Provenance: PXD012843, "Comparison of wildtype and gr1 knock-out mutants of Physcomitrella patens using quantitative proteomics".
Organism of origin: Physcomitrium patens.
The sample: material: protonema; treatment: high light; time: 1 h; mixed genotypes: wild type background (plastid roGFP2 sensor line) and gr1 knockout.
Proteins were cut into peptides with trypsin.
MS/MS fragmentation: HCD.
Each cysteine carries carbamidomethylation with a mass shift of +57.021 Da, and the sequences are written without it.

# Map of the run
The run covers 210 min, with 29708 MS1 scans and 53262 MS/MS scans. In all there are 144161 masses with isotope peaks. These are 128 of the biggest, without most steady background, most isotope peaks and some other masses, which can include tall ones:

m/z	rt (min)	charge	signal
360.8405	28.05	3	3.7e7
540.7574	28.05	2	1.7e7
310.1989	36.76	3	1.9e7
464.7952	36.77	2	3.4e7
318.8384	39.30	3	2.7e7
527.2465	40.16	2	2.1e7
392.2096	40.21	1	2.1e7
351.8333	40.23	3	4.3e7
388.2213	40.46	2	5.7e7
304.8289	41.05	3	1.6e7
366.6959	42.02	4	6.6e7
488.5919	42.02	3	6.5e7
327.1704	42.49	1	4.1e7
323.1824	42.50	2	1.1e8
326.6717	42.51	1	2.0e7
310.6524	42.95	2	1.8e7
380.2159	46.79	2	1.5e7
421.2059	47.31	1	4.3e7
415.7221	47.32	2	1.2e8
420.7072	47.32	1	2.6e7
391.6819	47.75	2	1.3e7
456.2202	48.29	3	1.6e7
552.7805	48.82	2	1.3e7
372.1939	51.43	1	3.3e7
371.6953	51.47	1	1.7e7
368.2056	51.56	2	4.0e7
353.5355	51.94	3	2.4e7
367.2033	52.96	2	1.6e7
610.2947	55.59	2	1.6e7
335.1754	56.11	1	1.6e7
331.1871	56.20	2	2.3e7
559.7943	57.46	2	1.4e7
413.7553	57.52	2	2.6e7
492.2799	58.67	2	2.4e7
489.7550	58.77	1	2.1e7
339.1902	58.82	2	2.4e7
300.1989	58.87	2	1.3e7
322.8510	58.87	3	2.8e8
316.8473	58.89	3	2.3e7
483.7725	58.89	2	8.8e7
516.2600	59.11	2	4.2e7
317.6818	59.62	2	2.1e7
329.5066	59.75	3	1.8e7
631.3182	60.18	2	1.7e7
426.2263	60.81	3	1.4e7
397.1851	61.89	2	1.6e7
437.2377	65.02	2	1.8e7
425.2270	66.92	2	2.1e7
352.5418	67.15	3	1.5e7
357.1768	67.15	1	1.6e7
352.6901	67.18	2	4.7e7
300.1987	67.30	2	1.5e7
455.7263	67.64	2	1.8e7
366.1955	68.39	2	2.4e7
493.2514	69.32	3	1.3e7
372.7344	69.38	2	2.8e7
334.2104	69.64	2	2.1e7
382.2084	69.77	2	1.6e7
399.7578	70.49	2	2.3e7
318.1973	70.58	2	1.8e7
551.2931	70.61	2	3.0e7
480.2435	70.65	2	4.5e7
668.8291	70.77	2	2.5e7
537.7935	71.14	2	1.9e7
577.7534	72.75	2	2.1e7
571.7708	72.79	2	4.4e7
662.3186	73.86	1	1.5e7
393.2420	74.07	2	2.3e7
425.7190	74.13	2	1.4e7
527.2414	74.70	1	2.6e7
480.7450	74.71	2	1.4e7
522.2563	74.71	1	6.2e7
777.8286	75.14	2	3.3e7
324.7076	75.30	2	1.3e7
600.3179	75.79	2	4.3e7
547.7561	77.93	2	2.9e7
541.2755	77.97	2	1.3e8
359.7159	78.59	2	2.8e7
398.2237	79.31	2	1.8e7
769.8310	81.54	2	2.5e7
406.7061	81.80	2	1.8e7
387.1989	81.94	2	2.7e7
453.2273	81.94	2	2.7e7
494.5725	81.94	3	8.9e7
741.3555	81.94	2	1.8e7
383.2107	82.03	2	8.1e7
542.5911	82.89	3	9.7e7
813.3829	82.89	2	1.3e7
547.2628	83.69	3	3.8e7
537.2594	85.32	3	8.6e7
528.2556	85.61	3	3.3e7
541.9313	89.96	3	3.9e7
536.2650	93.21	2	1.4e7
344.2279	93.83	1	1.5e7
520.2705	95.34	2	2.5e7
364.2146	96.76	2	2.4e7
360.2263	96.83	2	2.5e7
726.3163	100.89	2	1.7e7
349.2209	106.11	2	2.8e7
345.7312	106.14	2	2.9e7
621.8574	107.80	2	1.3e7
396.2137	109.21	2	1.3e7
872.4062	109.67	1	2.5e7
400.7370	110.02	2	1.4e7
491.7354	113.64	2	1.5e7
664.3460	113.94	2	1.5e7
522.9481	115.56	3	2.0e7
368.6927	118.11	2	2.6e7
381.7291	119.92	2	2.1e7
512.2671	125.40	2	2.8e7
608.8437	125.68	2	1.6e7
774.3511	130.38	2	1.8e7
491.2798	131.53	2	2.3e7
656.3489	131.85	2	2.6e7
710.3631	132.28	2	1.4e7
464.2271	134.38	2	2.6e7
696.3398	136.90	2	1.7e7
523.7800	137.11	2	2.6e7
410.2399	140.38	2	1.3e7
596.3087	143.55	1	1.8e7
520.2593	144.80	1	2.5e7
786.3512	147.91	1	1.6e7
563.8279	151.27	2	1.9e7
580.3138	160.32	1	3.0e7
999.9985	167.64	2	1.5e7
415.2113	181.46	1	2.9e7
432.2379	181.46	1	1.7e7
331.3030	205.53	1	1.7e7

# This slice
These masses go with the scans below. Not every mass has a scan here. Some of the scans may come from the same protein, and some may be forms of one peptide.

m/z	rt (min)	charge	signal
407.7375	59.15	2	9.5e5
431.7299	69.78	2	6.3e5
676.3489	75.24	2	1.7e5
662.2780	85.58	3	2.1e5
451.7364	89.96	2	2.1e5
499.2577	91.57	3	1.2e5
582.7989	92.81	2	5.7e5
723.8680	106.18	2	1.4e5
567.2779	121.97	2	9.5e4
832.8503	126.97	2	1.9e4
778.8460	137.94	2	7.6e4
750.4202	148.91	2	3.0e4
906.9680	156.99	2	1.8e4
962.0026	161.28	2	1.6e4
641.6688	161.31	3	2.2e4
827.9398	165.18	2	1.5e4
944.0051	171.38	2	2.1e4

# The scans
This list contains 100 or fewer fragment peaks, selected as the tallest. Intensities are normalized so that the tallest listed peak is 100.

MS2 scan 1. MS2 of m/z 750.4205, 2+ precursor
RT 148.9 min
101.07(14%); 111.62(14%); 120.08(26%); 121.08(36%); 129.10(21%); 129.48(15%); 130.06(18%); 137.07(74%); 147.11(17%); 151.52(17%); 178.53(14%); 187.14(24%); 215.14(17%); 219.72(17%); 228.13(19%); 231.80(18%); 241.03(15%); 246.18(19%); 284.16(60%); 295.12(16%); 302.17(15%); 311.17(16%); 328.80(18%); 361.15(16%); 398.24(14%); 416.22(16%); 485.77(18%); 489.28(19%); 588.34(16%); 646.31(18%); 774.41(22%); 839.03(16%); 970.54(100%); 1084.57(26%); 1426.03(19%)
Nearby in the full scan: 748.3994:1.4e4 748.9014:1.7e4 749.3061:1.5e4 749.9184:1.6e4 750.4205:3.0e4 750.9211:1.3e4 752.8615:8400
Assignment: LSTLNPVWNEVVK isolated at M+1
Certainty: very high
Protein: NTMC2Type1.1 protein (NTMC2Type1.1, A0JJW9)
Peak labels:
m/z 147.11: y1
m/z 246.18: y2
m/z 588.34: y5
m/z 774.41: y6
m/z 970.54: y8
m/z 485.77: y8 2+
m/z 1084.57: y9
m/z 302.17: b3
m/z 129.10: y1-H2O
m/z 284.16: b3-H2O
m/z 311.17: internal-NPV

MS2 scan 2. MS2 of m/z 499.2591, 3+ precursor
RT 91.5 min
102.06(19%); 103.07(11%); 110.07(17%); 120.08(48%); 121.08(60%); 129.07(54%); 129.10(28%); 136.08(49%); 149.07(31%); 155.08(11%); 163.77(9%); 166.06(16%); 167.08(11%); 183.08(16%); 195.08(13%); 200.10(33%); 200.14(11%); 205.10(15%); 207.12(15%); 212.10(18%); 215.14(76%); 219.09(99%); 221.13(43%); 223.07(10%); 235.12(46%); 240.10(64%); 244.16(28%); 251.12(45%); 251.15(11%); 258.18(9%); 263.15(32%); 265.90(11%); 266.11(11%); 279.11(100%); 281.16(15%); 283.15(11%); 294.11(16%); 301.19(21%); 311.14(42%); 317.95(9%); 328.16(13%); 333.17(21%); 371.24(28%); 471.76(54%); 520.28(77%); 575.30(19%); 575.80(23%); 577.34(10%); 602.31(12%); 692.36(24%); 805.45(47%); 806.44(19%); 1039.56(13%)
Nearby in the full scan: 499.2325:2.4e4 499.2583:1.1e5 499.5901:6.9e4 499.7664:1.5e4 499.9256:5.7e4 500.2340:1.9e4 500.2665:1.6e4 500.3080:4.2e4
Assignment: EQAQPHIDLYGPK
Certainty: very high
Protein: NTMC2Type1.1 protein (NTMC2Type1.1, A0JJW9)
Peak labels:
m/z 244.16: y2
m/z 301.19: y3
m/z 577.34: y5
m/z 692.36: y6
m/z 805.45: y7
m/z 471.76: y8 2+
m/z 1039.56: y9
m/z 520.28: y9 2+
m/z 129.10: y1-H2O
m/z 575.30: y10-H2O 2+
m/z 575.80: y10-NH3 2+
m/z 240.10: b2-H2O
m/z 311.14: b3-H2O
m/z 102.06: a1
m/z 328.16: internal-QAQ
m/z 110.07: imm H
m/z 136.08: imm Y

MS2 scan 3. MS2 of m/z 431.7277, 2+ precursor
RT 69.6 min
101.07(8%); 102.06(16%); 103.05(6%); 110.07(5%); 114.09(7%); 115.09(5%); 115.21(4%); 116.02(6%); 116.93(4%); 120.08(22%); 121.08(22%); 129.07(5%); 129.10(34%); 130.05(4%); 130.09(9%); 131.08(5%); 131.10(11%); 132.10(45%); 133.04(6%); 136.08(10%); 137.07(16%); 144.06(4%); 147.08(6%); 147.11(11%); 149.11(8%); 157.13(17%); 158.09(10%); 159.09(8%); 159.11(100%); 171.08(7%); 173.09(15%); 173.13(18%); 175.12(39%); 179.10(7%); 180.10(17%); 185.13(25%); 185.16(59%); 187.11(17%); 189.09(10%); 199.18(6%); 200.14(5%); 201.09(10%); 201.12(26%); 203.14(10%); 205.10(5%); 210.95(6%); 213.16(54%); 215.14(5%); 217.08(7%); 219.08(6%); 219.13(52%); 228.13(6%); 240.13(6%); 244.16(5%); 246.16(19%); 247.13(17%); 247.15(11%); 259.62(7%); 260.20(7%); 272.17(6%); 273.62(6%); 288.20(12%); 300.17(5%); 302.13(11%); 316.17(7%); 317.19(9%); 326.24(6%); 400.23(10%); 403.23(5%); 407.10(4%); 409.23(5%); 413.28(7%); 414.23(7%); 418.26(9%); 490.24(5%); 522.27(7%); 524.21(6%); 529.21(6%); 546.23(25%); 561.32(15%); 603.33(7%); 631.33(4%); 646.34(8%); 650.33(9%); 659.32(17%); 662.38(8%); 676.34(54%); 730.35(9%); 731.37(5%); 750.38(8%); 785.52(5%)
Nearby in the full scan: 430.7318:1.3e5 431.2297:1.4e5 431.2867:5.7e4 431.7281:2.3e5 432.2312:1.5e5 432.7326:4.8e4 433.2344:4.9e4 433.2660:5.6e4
Assignment: SVDMIAAR
Certainty: high
Protein: Dynamin-related GTPase (LOC112296108, A9SRT4)
Peak labels:
m/z 175.12: y1
m/z 246.16: y2
m/z 317.19: y3
m/z 561.32: y5
m/z 676.34: y6
m/z 187.11: b2
m/z 302.13: b3
m/z 158.09: y1-NH3
m/z 300.17: y3-NH3
m/z 659.32: y6-NH3
m/z 159.11: a2

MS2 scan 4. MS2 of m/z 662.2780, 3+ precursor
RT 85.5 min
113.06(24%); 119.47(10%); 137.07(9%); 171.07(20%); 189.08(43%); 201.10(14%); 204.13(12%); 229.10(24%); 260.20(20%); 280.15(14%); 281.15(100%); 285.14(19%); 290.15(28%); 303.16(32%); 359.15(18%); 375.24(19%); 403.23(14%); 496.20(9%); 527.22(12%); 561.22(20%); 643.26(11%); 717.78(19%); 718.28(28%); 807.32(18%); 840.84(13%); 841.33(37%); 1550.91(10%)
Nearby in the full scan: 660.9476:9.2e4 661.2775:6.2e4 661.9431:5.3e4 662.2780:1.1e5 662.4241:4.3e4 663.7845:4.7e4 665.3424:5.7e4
Assignment: not identified

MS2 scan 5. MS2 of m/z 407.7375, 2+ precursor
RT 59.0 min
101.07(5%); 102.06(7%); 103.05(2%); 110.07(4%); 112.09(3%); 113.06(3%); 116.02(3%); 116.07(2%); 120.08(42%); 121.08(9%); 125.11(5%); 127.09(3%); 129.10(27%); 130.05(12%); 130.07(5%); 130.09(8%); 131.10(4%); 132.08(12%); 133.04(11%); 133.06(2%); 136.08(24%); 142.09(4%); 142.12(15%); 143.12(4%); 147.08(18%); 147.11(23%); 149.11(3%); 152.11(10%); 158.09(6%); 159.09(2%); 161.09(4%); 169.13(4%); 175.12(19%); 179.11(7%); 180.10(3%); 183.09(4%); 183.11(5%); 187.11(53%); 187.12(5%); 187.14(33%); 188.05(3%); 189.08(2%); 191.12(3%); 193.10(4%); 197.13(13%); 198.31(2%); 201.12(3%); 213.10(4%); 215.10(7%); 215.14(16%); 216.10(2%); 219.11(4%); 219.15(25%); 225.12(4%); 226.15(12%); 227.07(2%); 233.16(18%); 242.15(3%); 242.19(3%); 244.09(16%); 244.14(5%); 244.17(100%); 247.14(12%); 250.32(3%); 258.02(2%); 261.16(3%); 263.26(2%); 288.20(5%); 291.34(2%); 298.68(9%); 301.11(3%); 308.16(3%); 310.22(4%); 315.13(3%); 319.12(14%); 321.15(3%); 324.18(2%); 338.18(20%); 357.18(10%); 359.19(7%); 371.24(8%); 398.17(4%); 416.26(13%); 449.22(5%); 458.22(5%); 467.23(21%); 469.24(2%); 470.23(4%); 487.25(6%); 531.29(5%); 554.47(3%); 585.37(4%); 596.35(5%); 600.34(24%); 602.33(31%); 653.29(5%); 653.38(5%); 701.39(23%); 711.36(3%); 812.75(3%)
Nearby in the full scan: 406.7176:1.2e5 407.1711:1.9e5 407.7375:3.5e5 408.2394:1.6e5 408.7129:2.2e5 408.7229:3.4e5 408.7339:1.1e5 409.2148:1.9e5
Assignment: LTIQDPK
Certainty: very high
Protein: NTMC2Type1.1 protein (NTMC2Type1.1, A0JJW9)
Peak labels:
m/z 147.11: y1
m/z 244.17: y2
m/z 359.19: y3
m/z 487.25: y4
m/z 600.34: y5
m/z 701.39: y6
m/z 215.14: b2
m/z 129.10: y1-H2O
m/z 130.09: y1-NH3
m/z 226.15: y2-H2O
m/z 469.24: y4-H2O
m/z 470.23: y4-NH3
m/z 197.13: b2-H2O
m/z 310.22: b3-H2O
m/z 187.14: a2
m/z 357.18: internal-IQD
m/z 458.22: internal-TIQD
m/z 101.07: imm Q

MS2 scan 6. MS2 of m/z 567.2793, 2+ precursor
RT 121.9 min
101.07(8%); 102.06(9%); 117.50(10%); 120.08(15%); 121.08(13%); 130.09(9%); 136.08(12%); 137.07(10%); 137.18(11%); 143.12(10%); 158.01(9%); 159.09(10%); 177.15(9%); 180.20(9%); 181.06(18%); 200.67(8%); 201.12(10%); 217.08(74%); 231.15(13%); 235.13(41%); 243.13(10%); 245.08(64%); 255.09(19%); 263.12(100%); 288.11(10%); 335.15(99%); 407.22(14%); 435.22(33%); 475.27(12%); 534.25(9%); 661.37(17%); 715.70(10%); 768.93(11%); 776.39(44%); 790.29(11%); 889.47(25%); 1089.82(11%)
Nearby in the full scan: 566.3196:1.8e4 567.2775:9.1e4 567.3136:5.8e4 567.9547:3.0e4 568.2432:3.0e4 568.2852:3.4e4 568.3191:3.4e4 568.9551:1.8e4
Assignment: DEIDSVAWAK
Certainty: high
Protein: Dynamin-related GTPase (LOC112296108, A9SRT4)
Peak labels:
m/z 475.27: y4
m/z 661.37: y6
m/z 776.39: y7
m/z 889.47: y8
m/z 245.08: b2
m/z 130.09: y1-NH3
m/z 201.12: y2-NH3
m/z 217.08: a2
m/z 102.06: imm E
m/z 159.09: imm W

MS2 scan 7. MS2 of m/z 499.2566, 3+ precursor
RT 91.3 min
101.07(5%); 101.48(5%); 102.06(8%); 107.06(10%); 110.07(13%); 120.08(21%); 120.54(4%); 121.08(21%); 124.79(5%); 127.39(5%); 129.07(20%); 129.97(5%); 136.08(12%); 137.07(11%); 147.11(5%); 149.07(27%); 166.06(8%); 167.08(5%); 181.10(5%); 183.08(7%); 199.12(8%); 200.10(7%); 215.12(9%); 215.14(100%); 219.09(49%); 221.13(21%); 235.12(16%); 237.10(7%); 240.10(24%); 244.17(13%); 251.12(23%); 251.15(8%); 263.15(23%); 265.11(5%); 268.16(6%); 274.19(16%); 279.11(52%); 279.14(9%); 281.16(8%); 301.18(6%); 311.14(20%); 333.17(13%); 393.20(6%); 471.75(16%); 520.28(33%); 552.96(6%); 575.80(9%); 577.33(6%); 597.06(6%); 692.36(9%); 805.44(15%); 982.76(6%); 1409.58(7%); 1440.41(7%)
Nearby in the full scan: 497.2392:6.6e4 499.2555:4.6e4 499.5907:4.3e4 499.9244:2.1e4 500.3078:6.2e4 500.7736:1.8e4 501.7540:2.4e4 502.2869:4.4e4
The same precursor as scan 2 and at about the same time. The peaks in common include that scan's y2, y3, y5, y6, y7, y8 2+ and y9 2+.
Assignment: EQAQPHIDLYGPK
Certainty: very high
Protein: NTMC2Type1.1 protein (NTMC2Type1.1, A0JJW9)
Peak labels:
m/z 147.11: y1
m/z 244.17: y2
m/z 301.18: y3
m/z 577.33: y5
m/z 692.36: y6
m/z 805.44: y7
m/z 471.75: y8 2+
m/z 520.28: y9 2+
m/z 575.80: y10-NH3 2+
m/z 240.10: b2-H2O
m/z 311.14: b3-H2O
m/z 102.06: a1
m/z 101.07: imm Q
m/z 110.07: imm H
m/z 136.08: imm Y

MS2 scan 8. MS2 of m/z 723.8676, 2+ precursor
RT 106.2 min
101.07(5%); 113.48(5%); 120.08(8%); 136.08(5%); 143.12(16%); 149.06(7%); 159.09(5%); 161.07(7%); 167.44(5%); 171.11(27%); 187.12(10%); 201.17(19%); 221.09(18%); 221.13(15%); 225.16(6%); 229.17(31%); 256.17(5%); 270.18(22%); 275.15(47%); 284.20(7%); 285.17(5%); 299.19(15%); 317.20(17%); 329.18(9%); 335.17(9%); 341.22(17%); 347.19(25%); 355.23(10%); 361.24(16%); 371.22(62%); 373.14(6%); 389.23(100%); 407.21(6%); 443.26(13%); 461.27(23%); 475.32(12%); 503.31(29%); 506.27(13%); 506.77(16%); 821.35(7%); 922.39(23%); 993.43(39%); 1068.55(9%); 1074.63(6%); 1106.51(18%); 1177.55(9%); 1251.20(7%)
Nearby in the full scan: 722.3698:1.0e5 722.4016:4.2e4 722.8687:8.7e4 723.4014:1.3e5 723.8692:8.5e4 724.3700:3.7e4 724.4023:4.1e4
Assignment: AVVALATEECEVR
Certainty: very high
Protein: P-type Cu(+) transporter (LOC112288304, A0A2K1L6M2)
Peak labels:
m/z 821.35: y6
m/z 922.39: y7
m/z 993.43: y8
m/z 1106.51: y9
m/z 1177.55: y10
m/z 171.11: b2
m/z 270.18: b3
m/z 341.22: b4
m/z 143.12: a2
m/z 256.17: internal-ALA
m/z 284.20: internal-VAL
m/z 355.23: internal-VALA

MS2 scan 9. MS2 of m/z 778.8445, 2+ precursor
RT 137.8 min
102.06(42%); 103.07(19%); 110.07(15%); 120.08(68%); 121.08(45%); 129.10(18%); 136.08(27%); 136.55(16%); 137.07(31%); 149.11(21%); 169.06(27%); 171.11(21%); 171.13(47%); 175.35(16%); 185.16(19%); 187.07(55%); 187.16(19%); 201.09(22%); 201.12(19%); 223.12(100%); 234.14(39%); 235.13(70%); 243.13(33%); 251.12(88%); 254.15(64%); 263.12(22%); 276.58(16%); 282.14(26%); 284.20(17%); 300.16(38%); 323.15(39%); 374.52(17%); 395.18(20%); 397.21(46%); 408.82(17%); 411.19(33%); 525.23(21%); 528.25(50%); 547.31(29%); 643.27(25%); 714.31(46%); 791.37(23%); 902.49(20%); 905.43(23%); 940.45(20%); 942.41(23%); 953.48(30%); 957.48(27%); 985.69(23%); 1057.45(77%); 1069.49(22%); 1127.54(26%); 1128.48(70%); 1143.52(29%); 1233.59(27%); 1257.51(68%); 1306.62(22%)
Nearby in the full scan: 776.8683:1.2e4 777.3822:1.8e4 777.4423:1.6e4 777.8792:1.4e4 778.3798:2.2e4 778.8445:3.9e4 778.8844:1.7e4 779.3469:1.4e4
Assignment: EGIEADDLADMYSK
Certainty: very high
Protein: Large ribosomal subunit protein uL18 C-terminal eukaryotes domain-containing protein (LOC112283473, A9S013)
Peak labels:
m/z 234.14: y2
m/z 397.21: y3
m/z 528.25: y4
m/z 643.27: y5
m/z 714.31: y6
m/z 942.41: y8
m/z 1057.45: y9
m/z 1128.48: y10
m/z 1257.51: y11
m/z 187.07: b2
m/z 300.16: b3
m/z 129.10: y1-H2O
m/z 169.06: b2-H2O
m/z 282.14: b3-H2O
m/z 411.19: b4-H2O
m/z 102.06: a1
m/z 136.08: imm Y

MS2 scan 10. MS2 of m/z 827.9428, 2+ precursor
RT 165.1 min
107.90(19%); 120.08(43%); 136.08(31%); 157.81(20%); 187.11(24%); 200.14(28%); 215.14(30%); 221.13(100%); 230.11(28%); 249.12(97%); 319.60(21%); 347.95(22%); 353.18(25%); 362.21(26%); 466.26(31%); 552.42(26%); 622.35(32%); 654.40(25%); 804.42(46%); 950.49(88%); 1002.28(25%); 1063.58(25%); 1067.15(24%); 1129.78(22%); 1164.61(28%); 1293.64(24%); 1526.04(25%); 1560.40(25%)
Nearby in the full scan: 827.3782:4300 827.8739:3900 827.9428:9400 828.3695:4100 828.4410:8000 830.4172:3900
Assignment: TFIETIEQAGVFTAK
Certainty: very high
Protein: P-type Cu(+) transporter (LOC112288304, A0A2K1L6M2)
Peak labels:
m/z 466.26: y4
m/z 622.35: y6
m/z 950.49: y9
m/z 1063.58: y10
m/z 1164.61: y11
m/z 249.12: b2
m/z 362.21: b3
m/z 200.14: y2-H2O
m/z 804.42: y8-NH3
m/z 221.13: a2
m/z 215.14: internal-TI
m/z 120.08: imm F

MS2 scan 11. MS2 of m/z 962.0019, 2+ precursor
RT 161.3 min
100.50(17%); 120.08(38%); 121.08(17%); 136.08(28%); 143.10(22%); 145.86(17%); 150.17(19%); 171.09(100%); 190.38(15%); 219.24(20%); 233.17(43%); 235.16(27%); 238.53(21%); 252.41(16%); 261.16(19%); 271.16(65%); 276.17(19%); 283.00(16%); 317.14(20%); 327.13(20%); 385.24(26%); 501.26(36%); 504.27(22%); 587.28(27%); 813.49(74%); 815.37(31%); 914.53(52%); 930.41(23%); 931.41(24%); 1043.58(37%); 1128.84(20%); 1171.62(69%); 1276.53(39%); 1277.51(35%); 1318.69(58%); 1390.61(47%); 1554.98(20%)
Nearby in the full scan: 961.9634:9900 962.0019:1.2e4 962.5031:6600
Assignment: FIGTDAFQETPIVEVTR
Certainty: very high
Protein: Acetolactate synthase (LOC112287673, A0A2K1K012)
Peak labels:
m/z 276.17: y2
m/z 504.27: y4
m/z 813.49: y7
m/z 914.53: y8
m/z 1043.58: y9
m/z 1171.62: y10
m/z 1318.69: y11
m/z 261.16: b2
m/z 587.28: b6-H2O
m/z 233.17: a2
m/z 120.08: imm F

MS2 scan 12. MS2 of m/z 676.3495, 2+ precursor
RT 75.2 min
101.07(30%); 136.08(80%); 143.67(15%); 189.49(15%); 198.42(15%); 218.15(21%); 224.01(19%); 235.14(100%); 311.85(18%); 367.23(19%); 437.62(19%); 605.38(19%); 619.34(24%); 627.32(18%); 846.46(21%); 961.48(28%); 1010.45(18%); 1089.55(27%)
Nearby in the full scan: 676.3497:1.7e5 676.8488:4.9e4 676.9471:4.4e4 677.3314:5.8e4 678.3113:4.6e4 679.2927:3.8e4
Assignment: YVQDNISSQVAK
Certainty: high
Protein: NTMC2Type1.1 protein (NTMC2Type1.1, A0JJW9)
Peak labels:
m/z 218.15: y2
m/z 619.34: y6
m/z 846.46: y8
m/z 961.48: y9
m/z 1089.55: y10
m/z 235.14: a2
m/z 101.07: imm Q
m/z 136.08: imm Y

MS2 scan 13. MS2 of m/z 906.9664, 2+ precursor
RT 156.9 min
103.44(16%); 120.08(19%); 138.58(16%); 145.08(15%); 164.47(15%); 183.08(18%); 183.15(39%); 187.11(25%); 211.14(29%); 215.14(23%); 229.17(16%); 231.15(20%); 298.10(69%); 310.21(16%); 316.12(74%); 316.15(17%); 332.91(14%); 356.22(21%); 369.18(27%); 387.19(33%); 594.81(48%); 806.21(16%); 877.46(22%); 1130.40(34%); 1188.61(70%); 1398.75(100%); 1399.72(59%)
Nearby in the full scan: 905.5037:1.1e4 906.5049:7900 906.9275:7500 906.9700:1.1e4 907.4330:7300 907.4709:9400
Assignment: EADVPLPDVIESGISSGK
Certainty: low
Protein: Acetolactate synthase (LOC112287673, A0A2K1K012), if the peptide is right
Peak labels:
m/z 877.46: y9
m/z 1188.61: y12
m/z 594.81: y12 2+
m/z 1398.75: y14
m/z 316.12: b3
m/z 187.11: y2-NH3
m/z 183.08: b2-H2O
m/z 298.10: b3-H2O
m/z 183.15: internal-PL-CO
m/z 211.14: internal-PL
m/z 310.21: internal-VPL
m/z 387.19: internal-IESG

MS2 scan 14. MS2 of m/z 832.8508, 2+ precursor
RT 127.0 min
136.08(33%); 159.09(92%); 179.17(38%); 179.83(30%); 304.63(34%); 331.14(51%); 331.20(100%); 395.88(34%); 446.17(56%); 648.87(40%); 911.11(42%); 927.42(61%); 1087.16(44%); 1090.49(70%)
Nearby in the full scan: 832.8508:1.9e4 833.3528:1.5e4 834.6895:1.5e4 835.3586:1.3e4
Assignment: SGWDEYGTSYGMPSK
Certainty: high
Protein: Pectate lyase superfamily protein domain-containing protein (LOC112276742, A0A2K1IF89)
Peak labels:
m/z 331.20: y3
m/z 927.42: y9
m/z 1090.49: y10
m/z 331.14: b3
m/z 446.17: b4
m/z 136.08: imm Y
m/z 159.09: imm W

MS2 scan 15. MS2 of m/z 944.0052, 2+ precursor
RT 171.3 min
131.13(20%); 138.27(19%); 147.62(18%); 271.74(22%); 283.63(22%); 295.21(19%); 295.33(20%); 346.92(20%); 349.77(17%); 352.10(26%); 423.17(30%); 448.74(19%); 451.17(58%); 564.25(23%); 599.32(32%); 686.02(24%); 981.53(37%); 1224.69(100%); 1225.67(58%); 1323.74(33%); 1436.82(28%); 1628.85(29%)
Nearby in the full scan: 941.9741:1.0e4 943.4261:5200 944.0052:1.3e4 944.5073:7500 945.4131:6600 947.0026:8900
Assignment: M[Oxidation]GM[Oxidation]VIVPLSELVENVPK
Certainty: high
Protein: NTMC2Type1.1 protein (NTMC2Type1.1, A0JJW9)
Peak labels:
m/z 1224.69: y11
m/z 1323.74: y12
m/z 1436.82: y13
m/z 352.10: b3
m/z 451.17: b4
m/z 564.25: b5
m/z 599.32: b6-CH4SO
m/z 423.17: a4

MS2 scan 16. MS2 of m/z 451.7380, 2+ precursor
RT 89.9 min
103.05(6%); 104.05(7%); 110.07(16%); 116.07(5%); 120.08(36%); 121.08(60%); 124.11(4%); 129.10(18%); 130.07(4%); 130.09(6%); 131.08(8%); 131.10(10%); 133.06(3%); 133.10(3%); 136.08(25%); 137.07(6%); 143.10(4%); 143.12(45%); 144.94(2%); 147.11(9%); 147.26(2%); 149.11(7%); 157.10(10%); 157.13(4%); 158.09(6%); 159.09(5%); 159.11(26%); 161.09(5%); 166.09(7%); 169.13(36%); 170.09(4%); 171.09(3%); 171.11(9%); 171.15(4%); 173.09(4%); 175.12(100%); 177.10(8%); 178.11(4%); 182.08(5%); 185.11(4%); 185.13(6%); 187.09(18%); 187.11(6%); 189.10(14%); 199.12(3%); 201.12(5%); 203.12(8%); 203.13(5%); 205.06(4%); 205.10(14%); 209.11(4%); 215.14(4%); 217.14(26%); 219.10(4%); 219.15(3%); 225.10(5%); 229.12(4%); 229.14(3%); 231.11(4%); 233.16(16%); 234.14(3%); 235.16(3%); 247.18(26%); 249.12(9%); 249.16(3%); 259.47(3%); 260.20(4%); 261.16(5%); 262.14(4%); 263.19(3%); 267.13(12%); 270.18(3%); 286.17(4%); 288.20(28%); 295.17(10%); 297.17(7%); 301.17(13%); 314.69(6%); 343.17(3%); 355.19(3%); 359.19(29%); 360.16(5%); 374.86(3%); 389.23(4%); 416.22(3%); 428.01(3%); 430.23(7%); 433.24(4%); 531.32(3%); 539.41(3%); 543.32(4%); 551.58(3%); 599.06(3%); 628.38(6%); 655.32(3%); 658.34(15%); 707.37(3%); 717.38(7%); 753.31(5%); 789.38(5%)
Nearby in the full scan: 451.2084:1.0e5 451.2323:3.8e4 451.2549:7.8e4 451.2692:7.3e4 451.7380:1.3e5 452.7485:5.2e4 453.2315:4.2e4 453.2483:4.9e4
Assignment: LMDLAPDK
Certainty: high
Protein: P-type Cu(+) transporter (LOC112288304, A0A2K1L6M2)
Peak labels:
m/z 147.11: y1
m/z 262.14: y2
m/z 359.19: y3
m/z 430.23: y4
m/z 543.32: y5
m/z 658.34: y6
m/z 789.38: y7
m/z 360.16: b3
m/z 129.10: y1-H2O
m/z 130.09: y1-NH3
m/z 217.14: a2
m/z 104.05: imm M

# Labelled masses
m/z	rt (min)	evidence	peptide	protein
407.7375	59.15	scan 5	LTIQDPK	NTMC2Type1.1
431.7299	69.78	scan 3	SVDMIAAR	Dynamin-related GTPase (A9SRT4)
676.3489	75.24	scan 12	YVQDNISSQVAK	NTMC2Type1.1
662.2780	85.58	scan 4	unassigned	-
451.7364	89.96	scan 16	LMDLAPDK	P-type Cu(+) transporter (A0A2K1L6M2)
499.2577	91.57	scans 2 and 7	EQAQPHIDLYGPK	NTMC2Type1.1
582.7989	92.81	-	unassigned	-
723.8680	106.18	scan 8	AVVALATEECEVR	P-type Cu(+) transporter (A0A2K1L6M2)
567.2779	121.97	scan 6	DEIDSVAWAK	Dynamin-related GTPase (A9SRT4)
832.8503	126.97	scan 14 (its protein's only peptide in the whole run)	SGWDEYGTSYGMPSK	Pectate lyase superfamily protein domain-containing protein (A0A2K1IF89) (rests on one peptide)
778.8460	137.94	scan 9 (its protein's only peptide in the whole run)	EGIEADDLADMYSK	Large ribosomal subunit protein uL18 C-terminal eukaryotes domain-containing protein (A9S013) (rests on one peptide)
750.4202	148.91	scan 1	LSTLNPVWNEVVK isolated at M+1	NTMC2Type1.1
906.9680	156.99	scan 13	EADVPLPDVIESGISSGK (uncertain)	Acetolactate synthase (A0A2K1K012), if the peptide is right
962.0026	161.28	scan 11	FIGTDAFQETPIVEVTR	Acetolactate synthase (A0A2K1K012)
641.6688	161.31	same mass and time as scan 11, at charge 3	FIGTDAFQETPIVEVTR	Acetolactate synthase (A0A2K1K012)
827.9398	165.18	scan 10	TFIETIEQAGVFTAK	P-type Cu(+) transporter (A0A2K1L6M2)
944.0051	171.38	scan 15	M[Oxidation]GM[Oxidation]VIVPLSELVENVPK	NTMC2Type1.1

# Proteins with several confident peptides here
- Scans 1, 2, 5, 7, 12 and 15: 5 peptides of NTMC2Type1.1 protein (NTMC2Type1.1, A0JJW9). These scans cover residues 95-107, 225-236, 302-321 and 341-357 of its 538 residues.
- Scans 3 and 6: 2 peptides of Dynamin-related GTPase (LOC112296108, A9SRT4). These scans cover residues 251-258 and 601-610 of its 610 residues.
- Scans 8, 10 and 16: 3 peptides of P-type Cu(+) transporter (LOC112288304, A0A2K1L6M2). These scans cover residues 171-183, 268-282 and 442-449 of its 1000 residues.